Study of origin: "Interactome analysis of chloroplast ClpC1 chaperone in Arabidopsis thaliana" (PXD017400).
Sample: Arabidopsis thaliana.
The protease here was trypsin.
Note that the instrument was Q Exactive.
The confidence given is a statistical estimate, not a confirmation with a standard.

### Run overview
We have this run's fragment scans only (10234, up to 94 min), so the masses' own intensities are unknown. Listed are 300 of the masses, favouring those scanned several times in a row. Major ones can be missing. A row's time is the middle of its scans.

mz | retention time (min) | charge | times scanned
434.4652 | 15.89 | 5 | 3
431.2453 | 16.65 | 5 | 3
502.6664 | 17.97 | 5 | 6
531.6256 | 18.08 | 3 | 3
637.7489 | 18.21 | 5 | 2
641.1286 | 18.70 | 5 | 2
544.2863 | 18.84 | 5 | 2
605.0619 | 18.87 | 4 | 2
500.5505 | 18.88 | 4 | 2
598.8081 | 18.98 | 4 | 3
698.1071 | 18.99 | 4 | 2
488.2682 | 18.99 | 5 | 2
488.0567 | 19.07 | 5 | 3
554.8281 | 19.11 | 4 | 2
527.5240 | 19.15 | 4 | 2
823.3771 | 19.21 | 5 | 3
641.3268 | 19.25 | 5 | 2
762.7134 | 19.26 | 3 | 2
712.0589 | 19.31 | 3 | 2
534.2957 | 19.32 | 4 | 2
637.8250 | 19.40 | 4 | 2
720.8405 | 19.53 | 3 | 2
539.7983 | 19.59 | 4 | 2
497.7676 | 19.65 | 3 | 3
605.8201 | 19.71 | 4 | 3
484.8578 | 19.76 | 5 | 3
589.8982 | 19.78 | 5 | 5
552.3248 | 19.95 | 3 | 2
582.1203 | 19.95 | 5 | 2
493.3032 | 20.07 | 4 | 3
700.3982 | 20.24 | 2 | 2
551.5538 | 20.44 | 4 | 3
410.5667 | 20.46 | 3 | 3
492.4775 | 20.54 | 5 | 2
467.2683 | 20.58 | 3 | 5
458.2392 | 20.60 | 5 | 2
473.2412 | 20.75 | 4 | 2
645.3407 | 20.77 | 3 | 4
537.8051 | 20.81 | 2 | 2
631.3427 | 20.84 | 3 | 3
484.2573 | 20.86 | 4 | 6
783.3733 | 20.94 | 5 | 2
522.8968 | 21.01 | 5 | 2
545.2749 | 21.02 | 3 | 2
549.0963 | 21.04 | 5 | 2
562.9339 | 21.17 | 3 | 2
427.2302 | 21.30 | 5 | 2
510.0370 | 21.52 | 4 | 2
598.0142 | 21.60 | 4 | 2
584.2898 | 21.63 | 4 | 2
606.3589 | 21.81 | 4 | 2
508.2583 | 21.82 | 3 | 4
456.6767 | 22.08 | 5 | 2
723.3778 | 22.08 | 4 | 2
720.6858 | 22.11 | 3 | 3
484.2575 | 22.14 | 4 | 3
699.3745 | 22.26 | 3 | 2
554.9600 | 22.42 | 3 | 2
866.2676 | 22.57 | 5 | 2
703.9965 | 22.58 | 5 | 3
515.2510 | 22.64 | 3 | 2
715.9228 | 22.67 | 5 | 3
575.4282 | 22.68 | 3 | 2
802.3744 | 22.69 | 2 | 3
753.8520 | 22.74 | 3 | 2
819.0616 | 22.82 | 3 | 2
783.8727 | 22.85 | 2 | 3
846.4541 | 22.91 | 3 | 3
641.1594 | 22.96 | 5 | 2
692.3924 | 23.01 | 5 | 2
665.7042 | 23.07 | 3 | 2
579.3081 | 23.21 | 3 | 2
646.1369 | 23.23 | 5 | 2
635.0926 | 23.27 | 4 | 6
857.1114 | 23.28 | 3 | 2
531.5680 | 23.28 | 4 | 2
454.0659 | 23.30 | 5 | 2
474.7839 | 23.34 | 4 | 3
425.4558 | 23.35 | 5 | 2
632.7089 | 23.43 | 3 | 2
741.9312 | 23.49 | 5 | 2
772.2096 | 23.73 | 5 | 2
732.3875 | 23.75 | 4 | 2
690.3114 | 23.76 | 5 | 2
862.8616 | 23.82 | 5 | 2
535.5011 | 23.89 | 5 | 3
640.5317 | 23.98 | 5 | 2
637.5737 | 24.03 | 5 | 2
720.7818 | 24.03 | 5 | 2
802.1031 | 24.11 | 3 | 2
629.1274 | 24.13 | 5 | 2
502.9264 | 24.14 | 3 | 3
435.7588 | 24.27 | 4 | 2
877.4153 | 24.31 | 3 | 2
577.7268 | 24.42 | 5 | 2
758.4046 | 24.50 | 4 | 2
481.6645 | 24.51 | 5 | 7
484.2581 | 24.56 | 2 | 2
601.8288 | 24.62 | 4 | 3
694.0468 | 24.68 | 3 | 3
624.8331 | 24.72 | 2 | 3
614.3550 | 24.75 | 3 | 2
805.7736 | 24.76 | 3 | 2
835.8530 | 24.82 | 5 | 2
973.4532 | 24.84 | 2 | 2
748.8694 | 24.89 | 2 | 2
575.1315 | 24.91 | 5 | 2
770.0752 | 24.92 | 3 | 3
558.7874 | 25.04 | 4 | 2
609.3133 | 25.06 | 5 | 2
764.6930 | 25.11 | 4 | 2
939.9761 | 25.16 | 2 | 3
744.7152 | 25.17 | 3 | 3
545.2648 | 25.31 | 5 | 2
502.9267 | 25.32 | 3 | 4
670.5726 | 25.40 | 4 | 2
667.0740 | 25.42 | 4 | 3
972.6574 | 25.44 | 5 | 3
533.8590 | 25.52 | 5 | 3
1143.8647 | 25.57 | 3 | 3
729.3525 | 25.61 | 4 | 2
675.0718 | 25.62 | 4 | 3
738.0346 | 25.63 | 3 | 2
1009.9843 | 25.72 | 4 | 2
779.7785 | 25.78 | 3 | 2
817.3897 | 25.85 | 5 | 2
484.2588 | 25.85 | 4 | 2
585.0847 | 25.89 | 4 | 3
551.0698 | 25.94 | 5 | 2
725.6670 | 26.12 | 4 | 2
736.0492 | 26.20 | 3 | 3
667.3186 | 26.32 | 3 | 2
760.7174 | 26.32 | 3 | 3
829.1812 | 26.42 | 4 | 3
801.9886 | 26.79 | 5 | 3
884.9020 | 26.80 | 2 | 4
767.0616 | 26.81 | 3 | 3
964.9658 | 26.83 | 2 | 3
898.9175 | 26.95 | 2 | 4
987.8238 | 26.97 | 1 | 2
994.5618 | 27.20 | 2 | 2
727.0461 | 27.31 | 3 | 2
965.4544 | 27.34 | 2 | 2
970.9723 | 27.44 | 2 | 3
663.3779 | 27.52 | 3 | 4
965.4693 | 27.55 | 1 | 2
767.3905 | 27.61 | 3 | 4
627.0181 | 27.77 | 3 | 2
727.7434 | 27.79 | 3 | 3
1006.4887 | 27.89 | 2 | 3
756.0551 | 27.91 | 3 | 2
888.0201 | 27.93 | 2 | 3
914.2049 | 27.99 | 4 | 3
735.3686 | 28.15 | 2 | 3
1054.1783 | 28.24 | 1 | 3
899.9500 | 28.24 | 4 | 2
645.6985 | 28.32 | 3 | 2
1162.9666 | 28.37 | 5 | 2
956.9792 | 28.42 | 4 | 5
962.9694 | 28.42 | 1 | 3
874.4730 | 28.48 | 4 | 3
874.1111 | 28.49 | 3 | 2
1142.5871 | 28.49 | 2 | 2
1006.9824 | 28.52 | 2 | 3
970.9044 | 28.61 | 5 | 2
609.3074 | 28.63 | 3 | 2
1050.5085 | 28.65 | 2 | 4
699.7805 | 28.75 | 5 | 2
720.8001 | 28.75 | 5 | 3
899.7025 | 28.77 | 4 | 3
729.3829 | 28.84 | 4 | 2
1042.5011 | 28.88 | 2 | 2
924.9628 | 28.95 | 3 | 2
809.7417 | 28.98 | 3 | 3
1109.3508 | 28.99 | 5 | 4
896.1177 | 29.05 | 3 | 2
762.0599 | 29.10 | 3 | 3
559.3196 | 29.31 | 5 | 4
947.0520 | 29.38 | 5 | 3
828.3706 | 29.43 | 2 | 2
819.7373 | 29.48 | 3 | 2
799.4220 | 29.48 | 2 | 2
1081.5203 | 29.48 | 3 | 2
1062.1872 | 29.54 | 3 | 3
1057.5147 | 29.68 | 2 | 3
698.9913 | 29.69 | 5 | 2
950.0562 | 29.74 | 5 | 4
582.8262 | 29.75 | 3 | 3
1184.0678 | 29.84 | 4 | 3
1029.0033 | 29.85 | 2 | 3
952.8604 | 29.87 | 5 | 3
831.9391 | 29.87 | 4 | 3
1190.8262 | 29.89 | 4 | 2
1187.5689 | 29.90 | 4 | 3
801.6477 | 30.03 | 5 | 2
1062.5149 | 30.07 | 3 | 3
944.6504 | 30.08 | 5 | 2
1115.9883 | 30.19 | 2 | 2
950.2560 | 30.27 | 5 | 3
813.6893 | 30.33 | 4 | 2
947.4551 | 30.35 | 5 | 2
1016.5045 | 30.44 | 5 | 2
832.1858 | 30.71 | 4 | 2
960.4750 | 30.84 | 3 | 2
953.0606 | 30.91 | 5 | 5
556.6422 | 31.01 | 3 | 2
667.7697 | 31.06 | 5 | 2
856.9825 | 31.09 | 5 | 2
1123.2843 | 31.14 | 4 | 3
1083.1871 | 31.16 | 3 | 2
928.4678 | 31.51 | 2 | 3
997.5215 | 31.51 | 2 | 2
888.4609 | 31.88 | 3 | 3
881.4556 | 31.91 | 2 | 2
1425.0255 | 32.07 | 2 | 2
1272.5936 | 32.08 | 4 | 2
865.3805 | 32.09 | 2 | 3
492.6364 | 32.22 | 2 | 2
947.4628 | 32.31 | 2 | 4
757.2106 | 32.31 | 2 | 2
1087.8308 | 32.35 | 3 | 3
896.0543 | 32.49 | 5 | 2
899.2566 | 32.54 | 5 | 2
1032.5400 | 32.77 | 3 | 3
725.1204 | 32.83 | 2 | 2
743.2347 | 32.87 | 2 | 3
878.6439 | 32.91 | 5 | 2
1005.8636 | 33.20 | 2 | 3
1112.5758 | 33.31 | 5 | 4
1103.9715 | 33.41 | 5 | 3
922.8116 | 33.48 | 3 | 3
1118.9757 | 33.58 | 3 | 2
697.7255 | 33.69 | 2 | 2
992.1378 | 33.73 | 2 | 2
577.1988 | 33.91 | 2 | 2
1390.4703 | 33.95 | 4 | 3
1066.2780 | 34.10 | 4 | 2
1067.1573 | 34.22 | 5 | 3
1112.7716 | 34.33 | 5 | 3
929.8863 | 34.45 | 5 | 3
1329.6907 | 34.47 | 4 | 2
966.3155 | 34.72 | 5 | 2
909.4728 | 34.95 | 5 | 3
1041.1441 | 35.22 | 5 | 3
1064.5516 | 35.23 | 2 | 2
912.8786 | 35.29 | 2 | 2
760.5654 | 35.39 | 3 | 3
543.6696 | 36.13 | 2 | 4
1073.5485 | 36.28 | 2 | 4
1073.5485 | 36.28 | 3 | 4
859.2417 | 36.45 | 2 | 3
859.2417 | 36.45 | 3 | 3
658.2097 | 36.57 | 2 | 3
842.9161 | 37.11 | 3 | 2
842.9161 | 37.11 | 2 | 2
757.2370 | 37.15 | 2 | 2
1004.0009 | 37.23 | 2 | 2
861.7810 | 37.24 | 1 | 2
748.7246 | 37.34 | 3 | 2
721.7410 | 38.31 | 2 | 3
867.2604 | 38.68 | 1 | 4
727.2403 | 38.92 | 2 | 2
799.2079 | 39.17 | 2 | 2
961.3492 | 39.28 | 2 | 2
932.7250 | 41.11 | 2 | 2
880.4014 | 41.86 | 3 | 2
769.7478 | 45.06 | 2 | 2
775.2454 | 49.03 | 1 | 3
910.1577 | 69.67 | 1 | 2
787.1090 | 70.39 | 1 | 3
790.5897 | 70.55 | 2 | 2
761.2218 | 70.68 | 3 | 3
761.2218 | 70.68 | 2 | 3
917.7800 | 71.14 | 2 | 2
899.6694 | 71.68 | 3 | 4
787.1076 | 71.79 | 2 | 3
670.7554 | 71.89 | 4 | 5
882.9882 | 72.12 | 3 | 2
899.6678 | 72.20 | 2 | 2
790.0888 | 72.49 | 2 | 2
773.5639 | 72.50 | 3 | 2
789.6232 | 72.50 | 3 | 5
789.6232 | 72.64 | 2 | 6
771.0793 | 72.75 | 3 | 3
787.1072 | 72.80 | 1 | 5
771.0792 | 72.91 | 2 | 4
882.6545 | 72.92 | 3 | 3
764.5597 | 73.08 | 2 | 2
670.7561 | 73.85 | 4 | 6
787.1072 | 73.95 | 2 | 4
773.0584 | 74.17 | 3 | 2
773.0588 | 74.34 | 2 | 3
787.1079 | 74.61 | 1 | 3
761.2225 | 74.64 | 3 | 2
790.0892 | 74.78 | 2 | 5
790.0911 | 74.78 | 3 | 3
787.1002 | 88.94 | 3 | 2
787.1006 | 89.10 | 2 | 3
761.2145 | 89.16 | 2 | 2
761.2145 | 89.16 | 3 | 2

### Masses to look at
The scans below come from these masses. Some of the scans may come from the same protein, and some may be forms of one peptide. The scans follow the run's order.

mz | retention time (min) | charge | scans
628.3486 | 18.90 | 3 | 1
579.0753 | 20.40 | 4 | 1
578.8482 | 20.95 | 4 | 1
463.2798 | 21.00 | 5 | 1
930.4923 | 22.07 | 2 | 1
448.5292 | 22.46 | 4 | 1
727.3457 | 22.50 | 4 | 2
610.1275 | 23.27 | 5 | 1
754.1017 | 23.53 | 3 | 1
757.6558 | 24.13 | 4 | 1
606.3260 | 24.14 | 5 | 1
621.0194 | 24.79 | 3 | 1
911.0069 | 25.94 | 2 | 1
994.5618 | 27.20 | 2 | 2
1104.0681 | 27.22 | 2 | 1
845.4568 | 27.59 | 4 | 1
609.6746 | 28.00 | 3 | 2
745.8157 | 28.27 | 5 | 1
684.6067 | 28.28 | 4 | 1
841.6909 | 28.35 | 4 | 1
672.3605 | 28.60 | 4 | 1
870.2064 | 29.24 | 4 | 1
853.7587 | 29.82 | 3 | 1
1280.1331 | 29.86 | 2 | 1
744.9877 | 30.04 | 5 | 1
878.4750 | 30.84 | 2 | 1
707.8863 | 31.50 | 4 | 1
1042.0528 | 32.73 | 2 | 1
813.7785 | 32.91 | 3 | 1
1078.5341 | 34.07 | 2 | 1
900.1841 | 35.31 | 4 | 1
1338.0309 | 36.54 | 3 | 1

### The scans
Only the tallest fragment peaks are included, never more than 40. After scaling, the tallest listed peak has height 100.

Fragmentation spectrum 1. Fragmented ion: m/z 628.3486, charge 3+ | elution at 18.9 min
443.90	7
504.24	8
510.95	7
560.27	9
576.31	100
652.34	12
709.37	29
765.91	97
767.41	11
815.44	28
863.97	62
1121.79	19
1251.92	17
Identified fragments: 576.31 y(15)(3+) | 652.34 y(11)(2+) | 709.37 y(12)(2+) | 765.91 y(13)(2+) | 815.44 y(14)(2+) | 863.97 y(15)(2+)
ID: GVPVLNKSNMRGDQLVR
Confidence in the match: strong

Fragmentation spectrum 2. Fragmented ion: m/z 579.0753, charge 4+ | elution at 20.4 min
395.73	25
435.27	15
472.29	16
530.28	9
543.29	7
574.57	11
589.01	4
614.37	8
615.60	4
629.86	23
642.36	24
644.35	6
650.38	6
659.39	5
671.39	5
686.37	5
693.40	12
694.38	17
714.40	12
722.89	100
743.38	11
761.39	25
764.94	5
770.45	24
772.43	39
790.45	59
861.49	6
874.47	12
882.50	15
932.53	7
Identified fragments: 435.27 b(8)(2+) | 472.29 y(8)(2+) | 543.29 b(5) | 574.57 prec-H2O(4+) | 614.37 a(6) | 629.86 y(11)(2+) | 642.36 b(6) | 694.38 y(12)(2+) | 714.40 y(6)-NH3 | 722.89 y(13)(2+) | 770.45 b(7) | 772.43 y(14)(2+)
ID: VERGTVKVGETVDLVGLRETR
Confidence in the match: strong

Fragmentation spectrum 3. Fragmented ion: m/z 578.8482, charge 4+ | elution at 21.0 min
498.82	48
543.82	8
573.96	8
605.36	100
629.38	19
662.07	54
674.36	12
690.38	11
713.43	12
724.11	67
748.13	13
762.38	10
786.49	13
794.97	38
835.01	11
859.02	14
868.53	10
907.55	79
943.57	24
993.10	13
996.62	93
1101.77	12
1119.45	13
Identified fragments: 498.82 y(9)(2+) | 605.36 y(16)(3+) | 662.07 y(18)(3+) | 690.38 internal-PKYTSI | 713.43 y(13)(2+) | 724.11 y(20)(3+) | 786.49 y(7) | 794.97 y(14)(2+) | 859.02 y(15)(2+) | 907.55 y(16)(2+) | 996.62 y(9)
ID: AASVVAPKYTSIKPLGDRVLVK
Confidence in the match: strong

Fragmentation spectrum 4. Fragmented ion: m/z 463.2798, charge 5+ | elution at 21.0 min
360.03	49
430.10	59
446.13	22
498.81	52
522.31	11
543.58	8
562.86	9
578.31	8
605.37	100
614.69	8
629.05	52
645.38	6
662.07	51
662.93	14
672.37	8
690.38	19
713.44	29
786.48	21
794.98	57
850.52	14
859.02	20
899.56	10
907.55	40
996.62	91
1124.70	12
Same neutral mass as scan 3, at another charge and at about the same time. Recurring here: scan 3's y(9), y(9)(2+), y(13)(2+), y(14)(2+), y(15)(2+), y(16)(2+), y(16)(3+) and y(18)(3+).
Identified fragments: 498.81 y(9)(2+) | 562.86 y(10)(2+) | 605.37 y(16)(3+) | 629.05 y(17)(3+) | 662.07 y(18)(3+) | 662.93 y(12)(2+) | 690.38 internal-PKYTSI | 713.44 y(13)(2+) | 786.48 y(7) | 794.98 y(14)(2+) | 850.52 y(15)-NH3(2+) | 859.02 y(15)(2+) | 899.56 y(8) | 907.55 y(16)(2+) | 996.62 y(9) | 1124.70 y(10)
ID: AASVVAPKYTSIKPLGDRVLVK
Confidence in the match: very strong

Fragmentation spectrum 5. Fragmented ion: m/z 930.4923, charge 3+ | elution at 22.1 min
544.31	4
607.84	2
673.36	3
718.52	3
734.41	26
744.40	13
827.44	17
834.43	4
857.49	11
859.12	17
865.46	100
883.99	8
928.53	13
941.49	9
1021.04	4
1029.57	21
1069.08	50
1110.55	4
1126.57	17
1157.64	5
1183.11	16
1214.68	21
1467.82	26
Identified fragments: none
ID: unknown

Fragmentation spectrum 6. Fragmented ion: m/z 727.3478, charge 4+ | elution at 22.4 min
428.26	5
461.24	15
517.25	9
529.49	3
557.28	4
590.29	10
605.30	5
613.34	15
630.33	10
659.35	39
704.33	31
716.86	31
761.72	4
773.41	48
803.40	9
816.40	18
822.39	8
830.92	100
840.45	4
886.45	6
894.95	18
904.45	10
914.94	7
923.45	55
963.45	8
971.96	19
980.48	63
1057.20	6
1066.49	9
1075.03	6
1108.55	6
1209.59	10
Identified fragments: 461.24 y(4) | 517.25 b(5) | 590.29 y(5) | 630.33 b(6) | 659.35 y(12)(2+) | 704.33 y(6) | 716.86 y(13)(2+) | 773.41 y(14)(2+) | 803.40 y(7) | 816.40 b(8) | 822.39 y(15)-NH3(2+) | 830.92 y(15)(2+) | 886.45 y(8)-H2O | 894.95 y(16)(2+) | 904.45 y(8) | 914.94 y(17)-NH3(2+) | 923.45 y(17)(2+) | 971.96 y(18)-NH3(2+) | 980.48 y(18)(2+)
ID: AMKDAIEGMNGQDLDGRSITVNEAQSR
Confidence in the match: very strong

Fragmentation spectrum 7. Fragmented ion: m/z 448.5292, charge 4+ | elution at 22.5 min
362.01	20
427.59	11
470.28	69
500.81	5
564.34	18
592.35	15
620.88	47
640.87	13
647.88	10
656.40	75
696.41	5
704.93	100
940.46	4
Identified fragments: 564.34 y(10)(2+) | 620.88 y(11)(2+) | 647.88 y(12)-NH3(2+) | 656.40 y(12)(2+) | 696.41 y(13)-NH3(2+) | 704.93 y(13)(2+)
ID: AVLVPALQGRDIIARAK
Confidence in the match: strong

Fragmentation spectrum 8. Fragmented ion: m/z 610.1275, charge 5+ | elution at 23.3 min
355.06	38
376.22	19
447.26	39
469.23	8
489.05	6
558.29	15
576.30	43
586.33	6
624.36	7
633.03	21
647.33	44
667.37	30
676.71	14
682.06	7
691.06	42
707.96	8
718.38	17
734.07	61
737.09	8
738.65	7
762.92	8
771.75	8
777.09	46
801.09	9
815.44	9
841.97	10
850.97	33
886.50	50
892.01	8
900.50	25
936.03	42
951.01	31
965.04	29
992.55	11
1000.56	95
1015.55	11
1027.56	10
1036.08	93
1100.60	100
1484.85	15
Identified fragments: 376.22 y(4) | 447.26 y(5) | 558.29 y(6)-H2O | 576.30 y(6) | 647.33 y(7) | 667.37 b(18)(3+) | 691.06 b(19)(3+) | 718.38 y(8) | 734.07 b(20)(3+) | 777.09 b(21)(3+) | 892.01 b(16)-NH3(2+) | 900.50 b(16)(2+) | 965.04 b(17)(2+) | 1000.56 b(18)(2+) | 1027.56 b(19)-NH3(2+) | 1036.08 b(19)(2+) | 1100.60 b(20)(2+)
ID: SIVPRPPPSLKKLQEEEAAEEAAEAAKSA
Confidence in the match: strong

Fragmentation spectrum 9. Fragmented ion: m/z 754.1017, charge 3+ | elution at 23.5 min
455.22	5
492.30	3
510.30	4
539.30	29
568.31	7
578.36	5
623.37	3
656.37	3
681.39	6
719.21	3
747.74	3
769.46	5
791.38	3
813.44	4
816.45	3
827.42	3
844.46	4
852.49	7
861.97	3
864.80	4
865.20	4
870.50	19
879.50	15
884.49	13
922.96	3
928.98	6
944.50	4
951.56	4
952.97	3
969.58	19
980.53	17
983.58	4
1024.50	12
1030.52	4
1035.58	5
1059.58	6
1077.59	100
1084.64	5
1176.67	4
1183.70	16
Identified fragments: 455.22 internal-PTGAQ | 492.30 b(9)(2+) | 510.30 y(4) | 539.30 y(10)(2+) | 568.31 internal-PTGAQI | 623.37 y(5) | 852.49 b(8)-H2O | 870.50 b(8) | 879.50 y(8) | 980.53 y(9) | 983.58 b(9) | 1059.58 y(10)-H2O | 1077.59 y(10) | 1084.64 b(10) | 1176.67 y(11) | 1183.70 b(11)
ID: TIGKNKIDITVPTGAQIIYSK
Confidence in the match: strong

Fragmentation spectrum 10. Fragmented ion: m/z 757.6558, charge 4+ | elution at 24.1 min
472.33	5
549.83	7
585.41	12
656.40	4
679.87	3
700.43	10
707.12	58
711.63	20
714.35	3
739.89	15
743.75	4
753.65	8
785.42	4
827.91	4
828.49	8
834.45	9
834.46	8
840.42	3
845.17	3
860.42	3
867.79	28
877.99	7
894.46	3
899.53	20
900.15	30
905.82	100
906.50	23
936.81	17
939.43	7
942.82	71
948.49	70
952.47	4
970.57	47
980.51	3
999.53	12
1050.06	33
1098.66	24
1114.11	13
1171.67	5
Identified fragments: 472.33 y(4) | 549.83 y(10)(2+) | 585.41 y(5) | 656.40 y(12)(2+) | 700.43 y(6) | 739.89 y(26)(4+) | 828.49 y(7) | 867.79 y(23)(3+) | 877.99 y(16)(2+) | 899.53 y(8) | 905.82 y(24)(3+) | 906.50 y(17)(2+) | 948.49 y(25)(3+) | 970.57 y(9) | 999.53 y(18)(2+) | 1050.06 y(19)(2+) | 1098.66 y(10) | 1114.11 y(20)(2+)
ID: ALQNTC(+57.02)LKTWGGKEENVKAAQDILLAR
Confidence in the match: very strong

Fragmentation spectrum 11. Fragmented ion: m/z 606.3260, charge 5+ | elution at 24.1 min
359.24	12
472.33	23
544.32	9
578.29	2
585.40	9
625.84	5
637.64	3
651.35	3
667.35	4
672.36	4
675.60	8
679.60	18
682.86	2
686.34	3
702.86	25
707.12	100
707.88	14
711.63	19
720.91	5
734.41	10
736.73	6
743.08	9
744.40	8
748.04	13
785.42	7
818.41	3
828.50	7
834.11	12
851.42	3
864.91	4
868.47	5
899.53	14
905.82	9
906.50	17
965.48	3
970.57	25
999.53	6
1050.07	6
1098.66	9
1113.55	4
The same neutral mass as scan 10, at another charge and at about the same time. The peaks in common include that scan's y(7), y(8), y(9), y(10), y(17)(2+), y(18)(2+), y(19)(2+) and y(24)(3+).
Identified fragments: 359.24 y(3) | 472.33 y(4) | 585.40 y(5) | 720.91 y(13)(2+) | 743.08 y(20)(3+) | 785.42 y(14)(2+) | 828.50 y(7) | 834.11 y(22)(3+) | 899.53 y(8) | 905.82 y(24)(3+) | 906.50 y(17)(2+) | 965.48 b(17)(2+) | 970.57 y(9) | 999.53 y(18)(2+) | 1050.07 y(19)(2+) | 1098.66 y(10)
ID: ALQNTC(+57.02)LKTWGGKEENVKAAQDILLAR
Confidence in the match: very strong

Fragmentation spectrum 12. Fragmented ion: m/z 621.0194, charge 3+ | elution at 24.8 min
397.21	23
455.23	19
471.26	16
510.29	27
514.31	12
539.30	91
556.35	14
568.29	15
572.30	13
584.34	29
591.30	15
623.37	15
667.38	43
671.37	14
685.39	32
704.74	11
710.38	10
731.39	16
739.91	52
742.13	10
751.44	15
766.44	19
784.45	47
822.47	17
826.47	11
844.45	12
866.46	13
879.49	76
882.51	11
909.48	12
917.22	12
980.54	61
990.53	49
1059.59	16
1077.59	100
Compared with scan 9, the neutral mass is about 399.25 Da lighter. Recurring here: scan 9's y(4), y(5), y(8), y(9), y(10) and y(10)(2+). Moved by the same mass: that scan's b(8) to 471.26 (b(4) here), b(9) to 584.34 (b(5) here), b(10) to 685.39 (b(6) here), b(11) to 784.45 (b(7) here).
Identified fragments: 397.21 y(3) | 471.26 b(4) | 510.29 y(4) | 539.30 y(10)(2+) | 556.35 a(5) | 584.34 b(5) | 623.37 y(5) | 667.38 b(6)-H2O | 685.39 b(6) | 751.44 y(6) | 766.44 b(7)-H2O | 784.45 b(7) | 822.47 y(7) | 879.49 y(8) | 980.54 y(9) | 1059.59 y(10)-H2O | 1077.59 y(10)
ID: NKIDITVPTGAQIIYSK
Confidence in the match: very strong

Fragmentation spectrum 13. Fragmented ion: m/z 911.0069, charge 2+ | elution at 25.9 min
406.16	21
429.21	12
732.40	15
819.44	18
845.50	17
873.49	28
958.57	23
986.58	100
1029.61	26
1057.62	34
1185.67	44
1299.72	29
Identified fragments: 845.50 a(7) | 873.49 b(7) | 986.58 b(8) | 1029.61 a(9) | 1057.62 b(9) | 1185.67 b(10) | 1299.72 b(11)
ID: FVQRTQLIAQNYQVI
Confidence in the match: strong

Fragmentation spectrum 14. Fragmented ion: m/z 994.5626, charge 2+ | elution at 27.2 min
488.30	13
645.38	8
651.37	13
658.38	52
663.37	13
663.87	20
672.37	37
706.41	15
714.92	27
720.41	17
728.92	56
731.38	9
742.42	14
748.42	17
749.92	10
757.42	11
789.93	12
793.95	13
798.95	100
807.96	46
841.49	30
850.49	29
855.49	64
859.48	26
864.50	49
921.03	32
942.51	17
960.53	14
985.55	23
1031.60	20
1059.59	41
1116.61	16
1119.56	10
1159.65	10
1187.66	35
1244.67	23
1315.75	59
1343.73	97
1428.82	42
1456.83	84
Identified fragments: 488.30 b(4) | 645.38 y(6) | 663.37 b(14)-H2O(2+) | 663.87 b(14)-NH3(2+) | 672.37 b(14)(2+) | 720.41 b(15)-NH3(2+) | 728.92 b(15)(2+) | 731.38 b(7) | 742.42 y(16)-NH3(2+) | 748.42 b(16)-H2O(2+) | 757.42 b(16)(2+) | 798.95 b(17)-H2O(2+) | 807.96 b(17)(2+) | 855.49 b(18)-H2O(2+) | 859.48 b(8) | 864.50 b(18)(2+) | 921.03 b(19)(2+) | 942.51 b(9)-H2O | 960.53 b(9) | 985.55 prec-H2O(2+) | 1031.60 a(10) | 1059.59 b(10) | 1116.61 b(11) | 1187.66 b(12) | 1244.67 b(13) | 1315.75 a(14) | 1343.73 b(14) | 1456.83 b(15)
ID: FAIREGGKTVGAGVIGTILE
Confidence in the match: very strong

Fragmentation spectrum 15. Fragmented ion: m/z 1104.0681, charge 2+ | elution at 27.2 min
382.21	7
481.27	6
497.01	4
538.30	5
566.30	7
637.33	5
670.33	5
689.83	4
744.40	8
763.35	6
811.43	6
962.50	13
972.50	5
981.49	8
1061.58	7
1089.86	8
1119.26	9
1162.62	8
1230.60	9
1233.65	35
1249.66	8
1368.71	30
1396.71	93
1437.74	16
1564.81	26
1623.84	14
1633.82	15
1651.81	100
Identified fragments: 382.21 internal-PNVA | 811.43 y(9) | 972.50 b(18)-H2O(2+) | 981.49 b(18)(2+) | 1233.65 b(11) | 1368.71 a(12) | 1396.71 b(12) | 1564.81 b(14) | 1623.84 a(15) | 1633.82 b(15)-H2O | 1651.81 b(15)
ID: IRITGITGYEEYPASPNVAVG
Confidence in the match: strong

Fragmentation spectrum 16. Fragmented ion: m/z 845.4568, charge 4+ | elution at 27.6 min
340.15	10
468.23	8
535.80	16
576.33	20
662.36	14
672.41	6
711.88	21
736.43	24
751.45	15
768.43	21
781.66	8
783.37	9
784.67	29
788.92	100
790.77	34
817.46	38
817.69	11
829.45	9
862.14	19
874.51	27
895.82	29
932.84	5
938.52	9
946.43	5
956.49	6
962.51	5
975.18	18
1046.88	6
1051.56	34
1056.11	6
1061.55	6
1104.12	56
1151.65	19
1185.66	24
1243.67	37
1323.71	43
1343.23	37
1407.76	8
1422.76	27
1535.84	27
Identified fragments: 576.33 y(11)(2+) | 662.36 y(13)(2+) | 711.88 y(14)(2+) | 736.43 y(21)(3+) | 751.45 y(6) | 768.43 y(15)(2+) | 788.92 y(29)(4+) | 790.77 y(22)(3+) | 862.14 y(24)(3+) | 874.51 y(17)(2+) | 895.82 y(25)(3+) | 938.52 y(26)(3+) | 1051.56 y(29)(3+) | 1104.12 y(21)(2+) | 1151.65 y(11) | 1185.66 y(22)(2+) | 1323.71 y(13) | 1343.23 y(25)(2+) | 1422.76 y(14) | 1535.84 y(15)
ID: (+42.01)-ALPNQQTVDYPSFKLVIVGDGGTGKTTFVKR
Confidence in the match: strong

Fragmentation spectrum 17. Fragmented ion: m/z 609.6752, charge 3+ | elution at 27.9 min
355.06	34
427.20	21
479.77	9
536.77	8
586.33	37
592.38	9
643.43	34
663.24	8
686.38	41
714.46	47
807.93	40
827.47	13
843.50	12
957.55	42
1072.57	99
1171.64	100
Identified fragments: 643.43 y(6) | 686.38 y(13)(2+) | 714.46 y(7) | 807.93 y(15)(2+) | 843.50 y(8) | 957.55 y(9) | 1072.57 y(10) | 1171.64 y(11)
ID: VLGWSIVDNEAGGLKIR
Confidence in the match: very strong

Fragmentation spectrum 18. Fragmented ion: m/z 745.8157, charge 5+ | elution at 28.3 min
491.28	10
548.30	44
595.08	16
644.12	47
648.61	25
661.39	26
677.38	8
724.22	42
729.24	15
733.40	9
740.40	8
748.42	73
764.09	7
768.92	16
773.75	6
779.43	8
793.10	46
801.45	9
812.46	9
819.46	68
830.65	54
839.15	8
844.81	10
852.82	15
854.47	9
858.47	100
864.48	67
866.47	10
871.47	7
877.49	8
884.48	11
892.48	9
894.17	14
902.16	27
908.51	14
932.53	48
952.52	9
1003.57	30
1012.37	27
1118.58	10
Identified fragments: 491.28 y(5) | 548.30 y(6) | 661.39 y(7) | 740.40 b(14)-NH3(2+) | 748.42 y(8) | 793.10 b(23)(3+) | 801.45 y(9)-H2O | 819.46 y(9) | 864.48 b(25)(3+) | 932.53 y(10) | 1003.57 y(11)
ID: KKPHVNIGTIGHVDHGKTTLTAALTMALASIGSSVAK
Confidence in the match: strong

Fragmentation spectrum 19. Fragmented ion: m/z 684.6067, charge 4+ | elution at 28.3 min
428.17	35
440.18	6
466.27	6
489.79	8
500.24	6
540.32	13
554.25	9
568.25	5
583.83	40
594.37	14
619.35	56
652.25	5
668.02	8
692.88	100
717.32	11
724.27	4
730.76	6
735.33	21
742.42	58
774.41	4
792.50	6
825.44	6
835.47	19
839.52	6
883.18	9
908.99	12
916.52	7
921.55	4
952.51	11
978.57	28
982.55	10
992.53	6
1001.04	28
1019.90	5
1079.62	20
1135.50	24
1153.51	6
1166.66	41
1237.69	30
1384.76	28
Identified fragments: 466.27 y(3) | 489.79 y(8)(2+) | 554.25 b(6)-H2O | 583.83 y(10)(2+) | 594.37 y(4) | 619.35 y(11)(2+) | 692.88 y(12)(2+) | 717.32 b(7)-H2O | 735.33 b(7) | 742.42 y(13)(2+) | 792.50 y(6) | 835.47 y(15)(2+) | 908.99 y(16)(2+) | 921.55 y(7) | 952.51 y(17)(2+) | 978.57 y(8) | 992.53 y(18)-NH3(2+) | 1001.04 y(18)(2+) | 1079.62 y(9) | 1135.50 b(11)-H2O | 1153.51 b(11) | 1166.66 y(10) | 1237.69 y(11) | 1384.76 y(12)
ID: TAGDLNYPSFSVVFASTGEVVKYKR
Confidence in the match: very strong

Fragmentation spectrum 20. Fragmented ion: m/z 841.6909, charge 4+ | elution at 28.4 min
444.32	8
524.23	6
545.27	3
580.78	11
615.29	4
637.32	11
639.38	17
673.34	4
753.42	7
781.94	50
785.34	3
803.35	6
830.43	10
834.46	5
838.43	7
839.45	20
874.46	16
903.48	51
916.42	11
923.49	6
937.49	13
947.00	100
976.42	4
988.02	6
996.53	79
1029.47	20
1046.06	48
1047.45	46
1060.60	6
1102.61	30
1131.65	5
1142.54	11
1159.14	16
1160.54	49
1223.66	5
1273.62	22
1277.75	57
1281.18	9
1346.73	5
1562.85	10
Identified fragments: 444.32 y(4) | 545.27 b(6) | 639.38 y(11)(2+) | 673.34 b(7) | 753.42 y(13)(2+) | 781.94 y(14)(2+) | 839.45 y(15)(2+) | 903.48 y(17)(2+) | 947.00 y(18)(2+) | 976.42 b(10) | 988.02 y(19)-NH3(2+) | 996.53 y(19)(2+) | 1029.47 b(11)-H2O | 1046.06 y(20)(2+) | 1047.45 b(11) | 1102.61 y(21)(2+) | 1142.54 b(12)-H2O | 1159.14 y(22)(2+) | 1160.54 b(12) | 1273.62 b(13) | 1277.75 y(11) | 1562.85 y(14)
ID: MITGAAQMDGAILVVSGADGPMPQTKEHILLAK
Confidence in the match: strong

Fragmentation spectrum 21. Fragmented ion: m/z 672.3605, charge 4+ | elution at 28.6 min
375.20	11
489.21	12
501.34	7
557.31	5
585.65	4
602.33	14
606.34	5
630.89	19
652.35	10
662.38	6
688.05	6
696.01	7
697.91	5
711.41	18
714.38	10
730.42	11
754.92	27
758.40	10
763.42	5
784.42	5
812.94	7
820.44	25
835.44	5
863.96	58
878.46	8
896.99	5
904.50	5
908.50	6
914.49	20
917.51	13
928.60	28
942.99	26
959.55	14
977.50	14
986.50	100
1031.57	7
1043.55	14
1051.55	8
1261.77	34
Identified fragments: 375.20 b(3) | 602.33 b(5) | 711.41 y(13)(2+) | 754.92 y(14)(2+) | 784.42 b(7)-H2O | 820.44 y(15)(2+) | 863.96 y(16)(2+) | 914.49 y(17)(2+) | 928.60 y(9) | 942.99 y(18)(2+) | 977.50 y(19)-H2O(2+) | 986.50 y(19)(2+) | 1261.77 y(12)
ID: VQFNIISGTSMSC(+57.02)PHVSGLAALLRK
Confidence in the match: strong

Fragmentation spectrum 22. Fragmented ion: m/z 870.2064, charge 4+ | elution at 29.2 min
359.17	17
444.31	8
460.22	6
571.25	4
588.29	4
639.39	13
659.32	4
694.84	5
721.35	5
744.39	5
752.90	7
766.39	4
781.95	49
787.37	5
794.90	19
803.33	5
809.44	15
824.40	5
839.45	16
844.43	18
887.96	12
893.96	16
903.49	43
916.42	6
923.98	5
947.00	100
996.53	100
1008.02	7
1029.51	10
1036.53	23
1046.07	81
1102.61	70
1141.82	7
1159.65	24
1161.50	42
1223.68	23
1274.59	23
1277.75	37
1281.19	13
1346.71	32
Compared with scan 20, the neutral mass is about 114.06 Da heavier. Shared peaks include that scan's y(11)(2+), y(14)(2+), y(15)(2+), y(17)(2+), y(18)(2+), y(19)(2+), y(20)(2+) and y(21)(2+). Shifted by that mass: that scan's b(6) to 659.32 (b(7) here), b(11) to 1161.50 (b(12) here), b(12) to 1274.59 (b(13) here).
Identified fragments: 359.17 b(3) | 444.31 y(4) | 460.22 b(4) | 571.25 b(6)-NH3 | 588.29 b(6) | 639.39 y(11)(2+) | 659.32 b(7) | 781.95 y(14)(2+) | 787.37 b(8) | 839.45 y(15)(2+) | 903.49 y(17)(2+) | 947.00 y(18)(2+) | 996.53 y(19)(2+) | 1046.07 y(20)(2+) | 1102.61 y(21)(2+) | 1161.50 b(12) | 1274.59 b(13) | 1277.75 y(11)
ID: NMITGAAQMDGAILVVSGADGPMPQTKEHILLAK
Confidence in the match: strong

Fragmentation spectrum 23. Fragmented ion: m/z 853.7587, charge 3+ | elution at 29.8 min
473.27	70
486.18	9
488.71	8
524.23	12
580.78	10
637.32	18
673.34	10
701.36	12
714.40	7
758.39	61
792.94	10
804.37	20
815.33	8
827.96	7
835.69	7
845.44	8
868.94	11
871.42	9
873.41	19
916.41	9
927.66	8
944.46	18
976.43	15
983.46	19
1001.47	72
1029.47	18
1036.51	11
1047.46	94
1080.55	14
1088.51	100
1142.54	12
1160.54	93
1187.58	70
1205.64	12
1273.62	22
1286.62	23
Relative to scan 20, this peptide measures about 804.48 Da lighter. Shared peaks include that scan's b(7), b(10), b(11), b(12) and b(13). Shifted by that mass: scan 20's y(11) to 473.27 (y(4) here), y(14) to 758.39 (y(7) here).
Identified fragments: 473.27 y(4) | 673.34 b(7) | 701.36 y(6) | 758.39 y(7) | 804.37 b(8) | 873.41 y(8) | 944.46 y(9) | 976.43 b(10) | 983.46 y(10)-H2O | 1001.47 y(10) | 1047.46 b(11) | 1088.51 y(11) | 1142.54 b(12)-H2O | 1160.54 b(12) | 1187.58 y(12) | 1273.62 b(13)
ID: MITGAAQMDGAILVVSGADGPMPQTK
Confidence in the match: very strong

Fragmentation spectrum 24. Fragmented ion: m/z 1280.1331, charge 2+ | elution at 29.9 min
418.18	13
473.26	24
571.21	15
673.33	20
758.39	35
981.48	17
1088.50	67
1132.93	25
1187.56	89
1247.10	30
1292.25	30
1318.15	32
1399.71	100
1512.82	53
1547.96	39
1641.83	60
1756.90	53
Same neutral mass as scan 23, in a different charge state and at about the same time. Recurring here: scan 23's b(7), y(4), y(7), y(11) and y(12).
Identified fragments: 473.26 y(4) | 673.33 b(7) | 758.39 y(7) | 1088.50 y(11) | 1187.56 y(12) | 1399.71 y(14) | 1512.82 y(15)
ID: MITGAAQMDGAILVVSGADGPMPQTK
Confidence in the match: strong

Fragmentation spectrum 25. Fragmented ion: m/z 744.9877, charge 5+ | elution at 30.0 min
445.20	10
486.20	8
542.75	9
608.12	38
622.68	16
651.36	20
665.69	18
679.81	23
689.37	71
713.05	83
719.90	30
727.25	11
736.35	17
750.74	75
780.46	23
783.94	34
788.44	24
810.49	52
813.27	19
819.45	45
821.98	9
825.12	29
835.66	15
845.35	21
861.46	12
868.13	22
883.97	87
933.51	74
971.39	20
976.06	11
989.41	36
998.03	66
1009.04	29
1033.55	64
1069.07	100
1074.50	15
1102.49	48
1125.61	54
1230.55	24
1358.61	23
Identified fragments: 486.20 b(9)-H2O(2+) | 542.75 b(10)-H2O(2+) | 622.68 y(17)(3+) | 665.69 y(18)(3+) | 679.81 b(12)(2+) | 689.37 y(19)(3+) | 713.05 y(20)(3+) | 719.90 y(13)(2+) | 736.35 b(13)(2+) | 750.74 y(21)(3+) | 783.94 y(14)(2+) | 788.44 y(22)(3+) | 819.45 y(15)(2+) | 845.35 b(7) | 883.97 y(16)(2+) | 933.51 y(17)(2+) | 971.39 b(9)-H2O | 989.41 b(9) | 998.03 y(18)(2+) | 1033.55 y(19)(2+) | 1069.07 y(20)(2+) | 1074.50 a(10) | 1102.49 b(10) | 1125.61 y(21)(2+) | 1230.55 b(11) | 1358.61 b(12)
ID: (+42.01)-MESNRGQGSIQQLLAAEVEAQHIVNAARTAKMAR
Confidence in the match: strong

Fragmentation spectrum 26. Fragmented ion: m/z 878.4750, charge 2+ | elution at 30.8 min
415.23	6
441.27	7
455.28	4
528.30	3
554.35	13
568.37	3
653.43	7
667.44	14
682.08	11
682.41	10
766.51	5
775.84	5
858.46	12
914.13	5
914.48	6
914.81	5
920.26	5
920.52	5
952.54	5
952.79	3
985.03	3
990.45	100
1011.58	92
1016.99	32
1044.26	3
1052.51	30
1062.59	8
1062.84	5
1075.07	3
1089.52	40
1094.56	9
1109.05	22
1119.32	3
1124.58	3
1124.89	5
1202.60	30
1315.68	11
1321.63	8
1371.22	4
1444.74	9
Identified fragments: 441.27 b(4) | 455.28 internal-VELI | 554.35 b(5) | 667.44 b(6) | 766.51 b(7) | 990.45 y(9) | 1089.52 y(10) | 1202.60 y(11) | 1315.68 y(12) | 1444.74 y(13)
ID: IVVELIVPVACEQGMR
Confidence in the match: strong

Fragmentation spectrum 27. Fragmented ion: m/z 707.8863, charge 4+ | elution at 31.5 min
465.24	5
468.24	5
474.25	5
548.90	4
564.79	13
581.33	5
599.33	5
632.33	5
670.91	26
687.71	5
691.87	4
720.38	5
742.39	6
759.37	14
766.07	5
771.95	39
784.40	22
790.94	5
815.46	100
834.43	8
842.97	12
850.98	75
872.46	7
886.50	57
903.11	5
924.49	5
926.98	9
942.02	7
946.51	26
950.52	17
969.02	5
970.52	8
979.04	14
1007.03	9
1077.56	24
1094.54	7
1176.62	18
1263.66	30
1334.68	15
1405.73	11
Identified fragments: 468.24 b(5)-H2O | 581.33 b(6)-H2O | 670.91 y(13)(2+) | 759.37 b(7) | 771.95 y(15)(2+) | 815.46 y(16)(2+) | 850.98 y(17)(2+) | 872.46 b(8) | 886.50 y(18)(2+) | 942.02 y(19)-NH3(2+) | 950.52 y(19)(2+) | 970.52 y(20)-NH3(2+) | 979.04 y(20)(2+) | 1176.62 b(25)-H2O(2+)
ID: SPISTIC(+57.02)LGQAASMASLLLAAGAKGQRR
Confidence in the match: strong

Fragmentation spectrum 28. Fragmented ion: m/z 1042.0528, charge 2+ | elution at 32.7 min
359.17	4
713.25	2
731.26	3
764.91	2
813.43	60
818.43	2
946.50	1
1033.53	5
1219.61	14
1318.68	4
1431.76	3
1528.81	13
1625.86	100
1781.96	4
Identified fragments: 764.91 y(14)(2+) | 813.43 y(15)(2+) | 818.43 y(8) | 946.50 y(9) | 1033.53 y(10) | 1219.61 y(11) | 1318.68 y(12) | 1431.76 y(13) | 1528.81 y(14) | 1625.86 y(15) | 1781.96 y(17)
ID: AMVGVPPLVWSQTLEAAASR
Confidence in the match: strong

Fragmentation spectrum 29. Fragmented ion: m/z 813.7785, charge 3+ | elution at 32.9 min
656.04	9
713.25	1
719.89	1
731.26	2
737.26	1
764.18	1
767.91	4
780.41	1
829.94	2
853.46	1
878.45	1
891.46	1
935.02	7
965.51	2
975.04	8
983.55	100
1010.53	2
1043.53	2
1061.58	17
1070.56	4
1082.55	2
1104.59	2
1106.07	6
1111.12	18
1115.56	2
Identified fragments: 780.41 y(14)(2+) | 829.94 y(15)(2+) | 935.02 y(17)(2+) | 975.04 y(18)-NH3(2+) | 983.55 y(18)(2+) | 1061.58 y(20)(2+) | 1111.12 y(21)(2+)
ID: AM(+15.99)VGVPPLVWSQTLEAAASRLAR
Confidence in the match: strong

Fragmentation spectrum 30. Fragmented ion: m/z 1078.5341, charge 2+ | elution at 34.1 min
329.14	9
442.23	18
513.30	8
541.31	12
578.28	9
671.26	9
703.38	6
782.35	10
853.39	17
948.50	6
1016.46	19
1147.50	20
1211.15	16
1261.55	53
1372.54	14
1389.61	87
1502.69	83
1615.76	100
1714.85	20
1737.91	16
Identified fragments: 442.23 b(4) | 513.30 a(5) | 541.31 b(5) | 578.28 y(6) | 782.35 y(8) | 853.39 y(9) | 1016.46 y(10) | 1147.50 y(11) | 1261.55 y(12) | 1389.61 y(13) | 1502.69 y(14) | 1615.76 y(15) | 1714.85 y(16)
ID: VLNDVLLQNMYAGFAGSMGR
Confidence in the match: very strong

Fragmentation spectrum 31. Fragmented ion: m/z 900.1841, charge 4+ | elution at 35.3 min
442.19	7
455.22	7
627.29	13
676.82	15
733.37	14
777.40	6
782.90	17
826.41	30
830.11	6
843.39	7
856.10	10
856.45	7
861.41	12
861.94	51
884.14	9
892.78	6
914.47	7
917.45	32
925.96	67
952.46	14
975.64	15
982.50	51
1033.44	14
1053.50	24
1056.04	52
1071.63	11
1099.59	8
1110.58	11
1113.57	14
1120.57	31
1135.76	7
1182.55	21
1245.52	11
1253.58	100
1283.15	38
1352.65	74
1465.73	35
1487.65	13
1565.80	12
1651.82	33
Identified fragments: 442.19 b(5)-H2O | 455.22 internal-PDLE | 627.29 y(10)(2+) | 676.82 y(11)(2+) | 733.37 y(12)(2+) | 782.90 y(13)(2+) | 826.41 y(14)(2+) | 843.39 b(10)-H2O | 861.94 y(15)(2+) | 917.45 y(16)-NH3(2+) | 925.96 y(16)(2+) | 952.46 y(7) | 982.50 y(17)(2+) | 1033.44 b(12) | 1053.50 y(8) | 1056.04 y(18)(2+) | 1120.57 y(19)(2+) | 1182.55 y(9) | 1245.52 b(14) | 1253.58 y(10) | 1283.15 y(22)(2+) | 1352.65 y(11) | 1465.73 y(12) | 1487.65 b(16) | 1651.82 y(14)
ID: DGSSISGSGLGDPDLEFLQASVLVAETSMHYKMR
Confidence in the match: strong

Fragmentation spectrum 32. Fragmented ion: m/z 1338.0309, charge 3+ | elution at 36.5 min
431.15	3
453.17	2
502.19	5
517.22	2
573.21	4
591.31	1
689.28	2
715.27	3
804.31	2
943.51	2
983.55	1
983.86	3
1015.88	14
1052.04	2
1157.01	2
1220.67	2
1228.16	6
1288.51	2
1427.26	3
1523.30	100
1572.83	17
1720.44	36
Identified fragments: 573.21 b(6) | 1052.04 y(18)(2+) | 1228.16 y(22)(2+) | 1523.30 y(28)(2+) | 1572.83 y(29)(2+) | 1720.44 y(32)(2+)
ID: (+42.01)-SGDEAAPVVVPPPVAEPAAIPEDMDLMTALELTLRKAR
Confidence in the match: weak

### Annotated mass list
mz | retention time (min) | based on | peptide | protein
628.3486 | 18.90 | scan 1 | GVPVLNKSNMRGDQLVR | DJA6
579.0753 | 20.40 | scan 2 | VERGTVKVGETVDLVGLRETR | TUFA
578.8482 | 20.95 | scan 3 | AASVVAPKYTSIKPLGDRVLVK | CPN20
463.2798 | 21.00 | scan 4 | AASVVAPKYTSIKPLGDRVLVK | CPN20
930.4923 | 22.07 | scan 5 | unknown | -
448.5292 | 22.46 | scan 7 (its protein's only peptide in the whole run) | AVLVPALQGRDIIARAK | RH3 (rests on one peptide)
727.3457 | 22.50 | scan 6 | AMKDAIEGMNGQDLDGRSITVNEAQSR | RBG7
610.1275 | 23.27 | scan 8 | SIVPRPPPSLKKLQEEEAAEEAAEAAKSA | RPL29
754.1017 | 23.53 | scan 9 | TIGKNKIDITVPTGAQIIYSK | CPN20
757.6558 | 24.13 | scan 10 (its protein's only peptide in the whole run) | ALQNTC(+57.02)LKTWGGKEENVKAAQDILLAR | FBA1 (rests on one peptide)
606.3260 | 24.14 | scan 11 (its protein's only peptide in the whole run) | ALQNTC(+57.02)LKTWGGKEENVKAAQDILLAR | FBA1 (rests on one peptide)
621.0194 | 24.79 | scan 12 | NKIDITVPTGAQIIYSK | CPN20
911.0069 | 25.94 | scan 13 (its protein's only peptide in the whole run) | FVQRTQLIAQNYQVI | At5g05010 (rests on one peptide)
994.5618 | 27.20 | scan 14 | FAIREGGKTVGAGVIGTILE | TUFA
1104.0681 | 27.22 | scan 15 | IRITGITGYEEYPASPNVAVG | RPL21
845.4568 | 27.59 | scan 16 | (+42.01)-ALPNQQTVDYPSFKLVIVGDGGTGKTTFVKR | hypothetical protein (A0A7G2FBV7) (or a close relative)
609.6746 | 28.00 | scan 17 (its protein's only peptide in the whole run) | VLGWSIVDNEAGGLKIR | ATP1 (rests on one peptide)
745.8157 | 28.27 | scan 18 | KKPHVNIGTIGHVDHGKTTLTAALTMALASIGSSVAK | TUFA
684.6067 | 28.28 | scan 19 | TAGDLNYPSFSVVFASTGEVVKYKR | SBT1.4
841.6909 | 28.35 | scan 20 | MITGAAQMDGAILVVSGADGPMPQTKEHILLAK | TUFA
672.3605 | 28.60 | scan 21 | VQFNIISGTSMSC(+57.02)PHVSGLAALLRK | SBT1.4
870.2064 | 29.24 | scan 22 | NMITGAAQMDGAILVVSGADGPMPQTKEHILLAK | TUFA
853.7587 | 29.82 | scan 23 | MITGAAQMDGAILVVSGADGPMPQTK | TUFA
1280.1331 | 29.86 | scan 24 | MITGAAQMDGAILVVSGADGPMPQTK | TUFA
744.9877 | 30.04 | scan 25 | (+42.01)-MESNRGQGSIQQLLAAEVEAQHIVNAARTAKMAR | VHA-G1
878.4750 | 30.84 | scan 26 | IVVELIVPVACEQGMR | TUFA
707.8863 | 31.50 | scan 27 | SPISTIC(+57.02)LGQAASMASLLLAAGAKGQRR | CLPP2
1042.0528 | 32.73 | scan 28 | AMVGVPPLVWSQTLEAAASR | hypothetical protein (A0A5S9YHU9)
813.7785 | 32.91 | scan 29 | AM(+15.99)VGVPPLVWSQTLEAAASRLAR | hypothetical protein (A0A5S9YHU9)
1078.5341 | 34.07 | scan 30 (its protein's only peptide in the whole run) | VLNDVLLQNMYAGFAGSMGR | LEC (rests on one peptide)
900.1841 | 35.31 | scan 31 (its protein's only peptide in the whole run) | DGSSISGSGLGDPDLEFLQASVLVAETSMHYKMR | Wound-responsive family protein (Q8GWL4) (rests on one peptide)
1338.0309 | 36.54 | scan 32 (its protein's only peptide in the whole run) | (+42.01)-SGDEAAPVVVPPPVAEPAAIPEDMDLMTALELTLRKAR (uncertain) | RPS12A, if the peptide is right (rests on one peptide)

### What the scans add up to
- Scans 2, 14, 18, 20, 22, 23, 24 and 26: 7 peptides of Elongation factor Tu, chloroplastic (TUFA, P17745). These scans cover residues 76-112, 158-191, 309-329 and 441-476 of its 476 residues.
- Scans 3, 4, 9 and 12: 3 peptides of 20 kDa chaperonin, chloroplastic (CPN20, O65282). These scans cover residues 51-72 and 107-127 of its 253 residues.
- Scans 19 and 21: 2 peptides of Subtilisin-like protease SBT1.4 (SBT1.4, Q9LVJ1). These scans cover residues 537-561 and 661-685 of its 777 residues.
- Scans 28 and 29: 2 peptides of hypothetical protein (At5g66590, A0A5S9YHU9). These scans cover residues 58-80 of its 185 residues.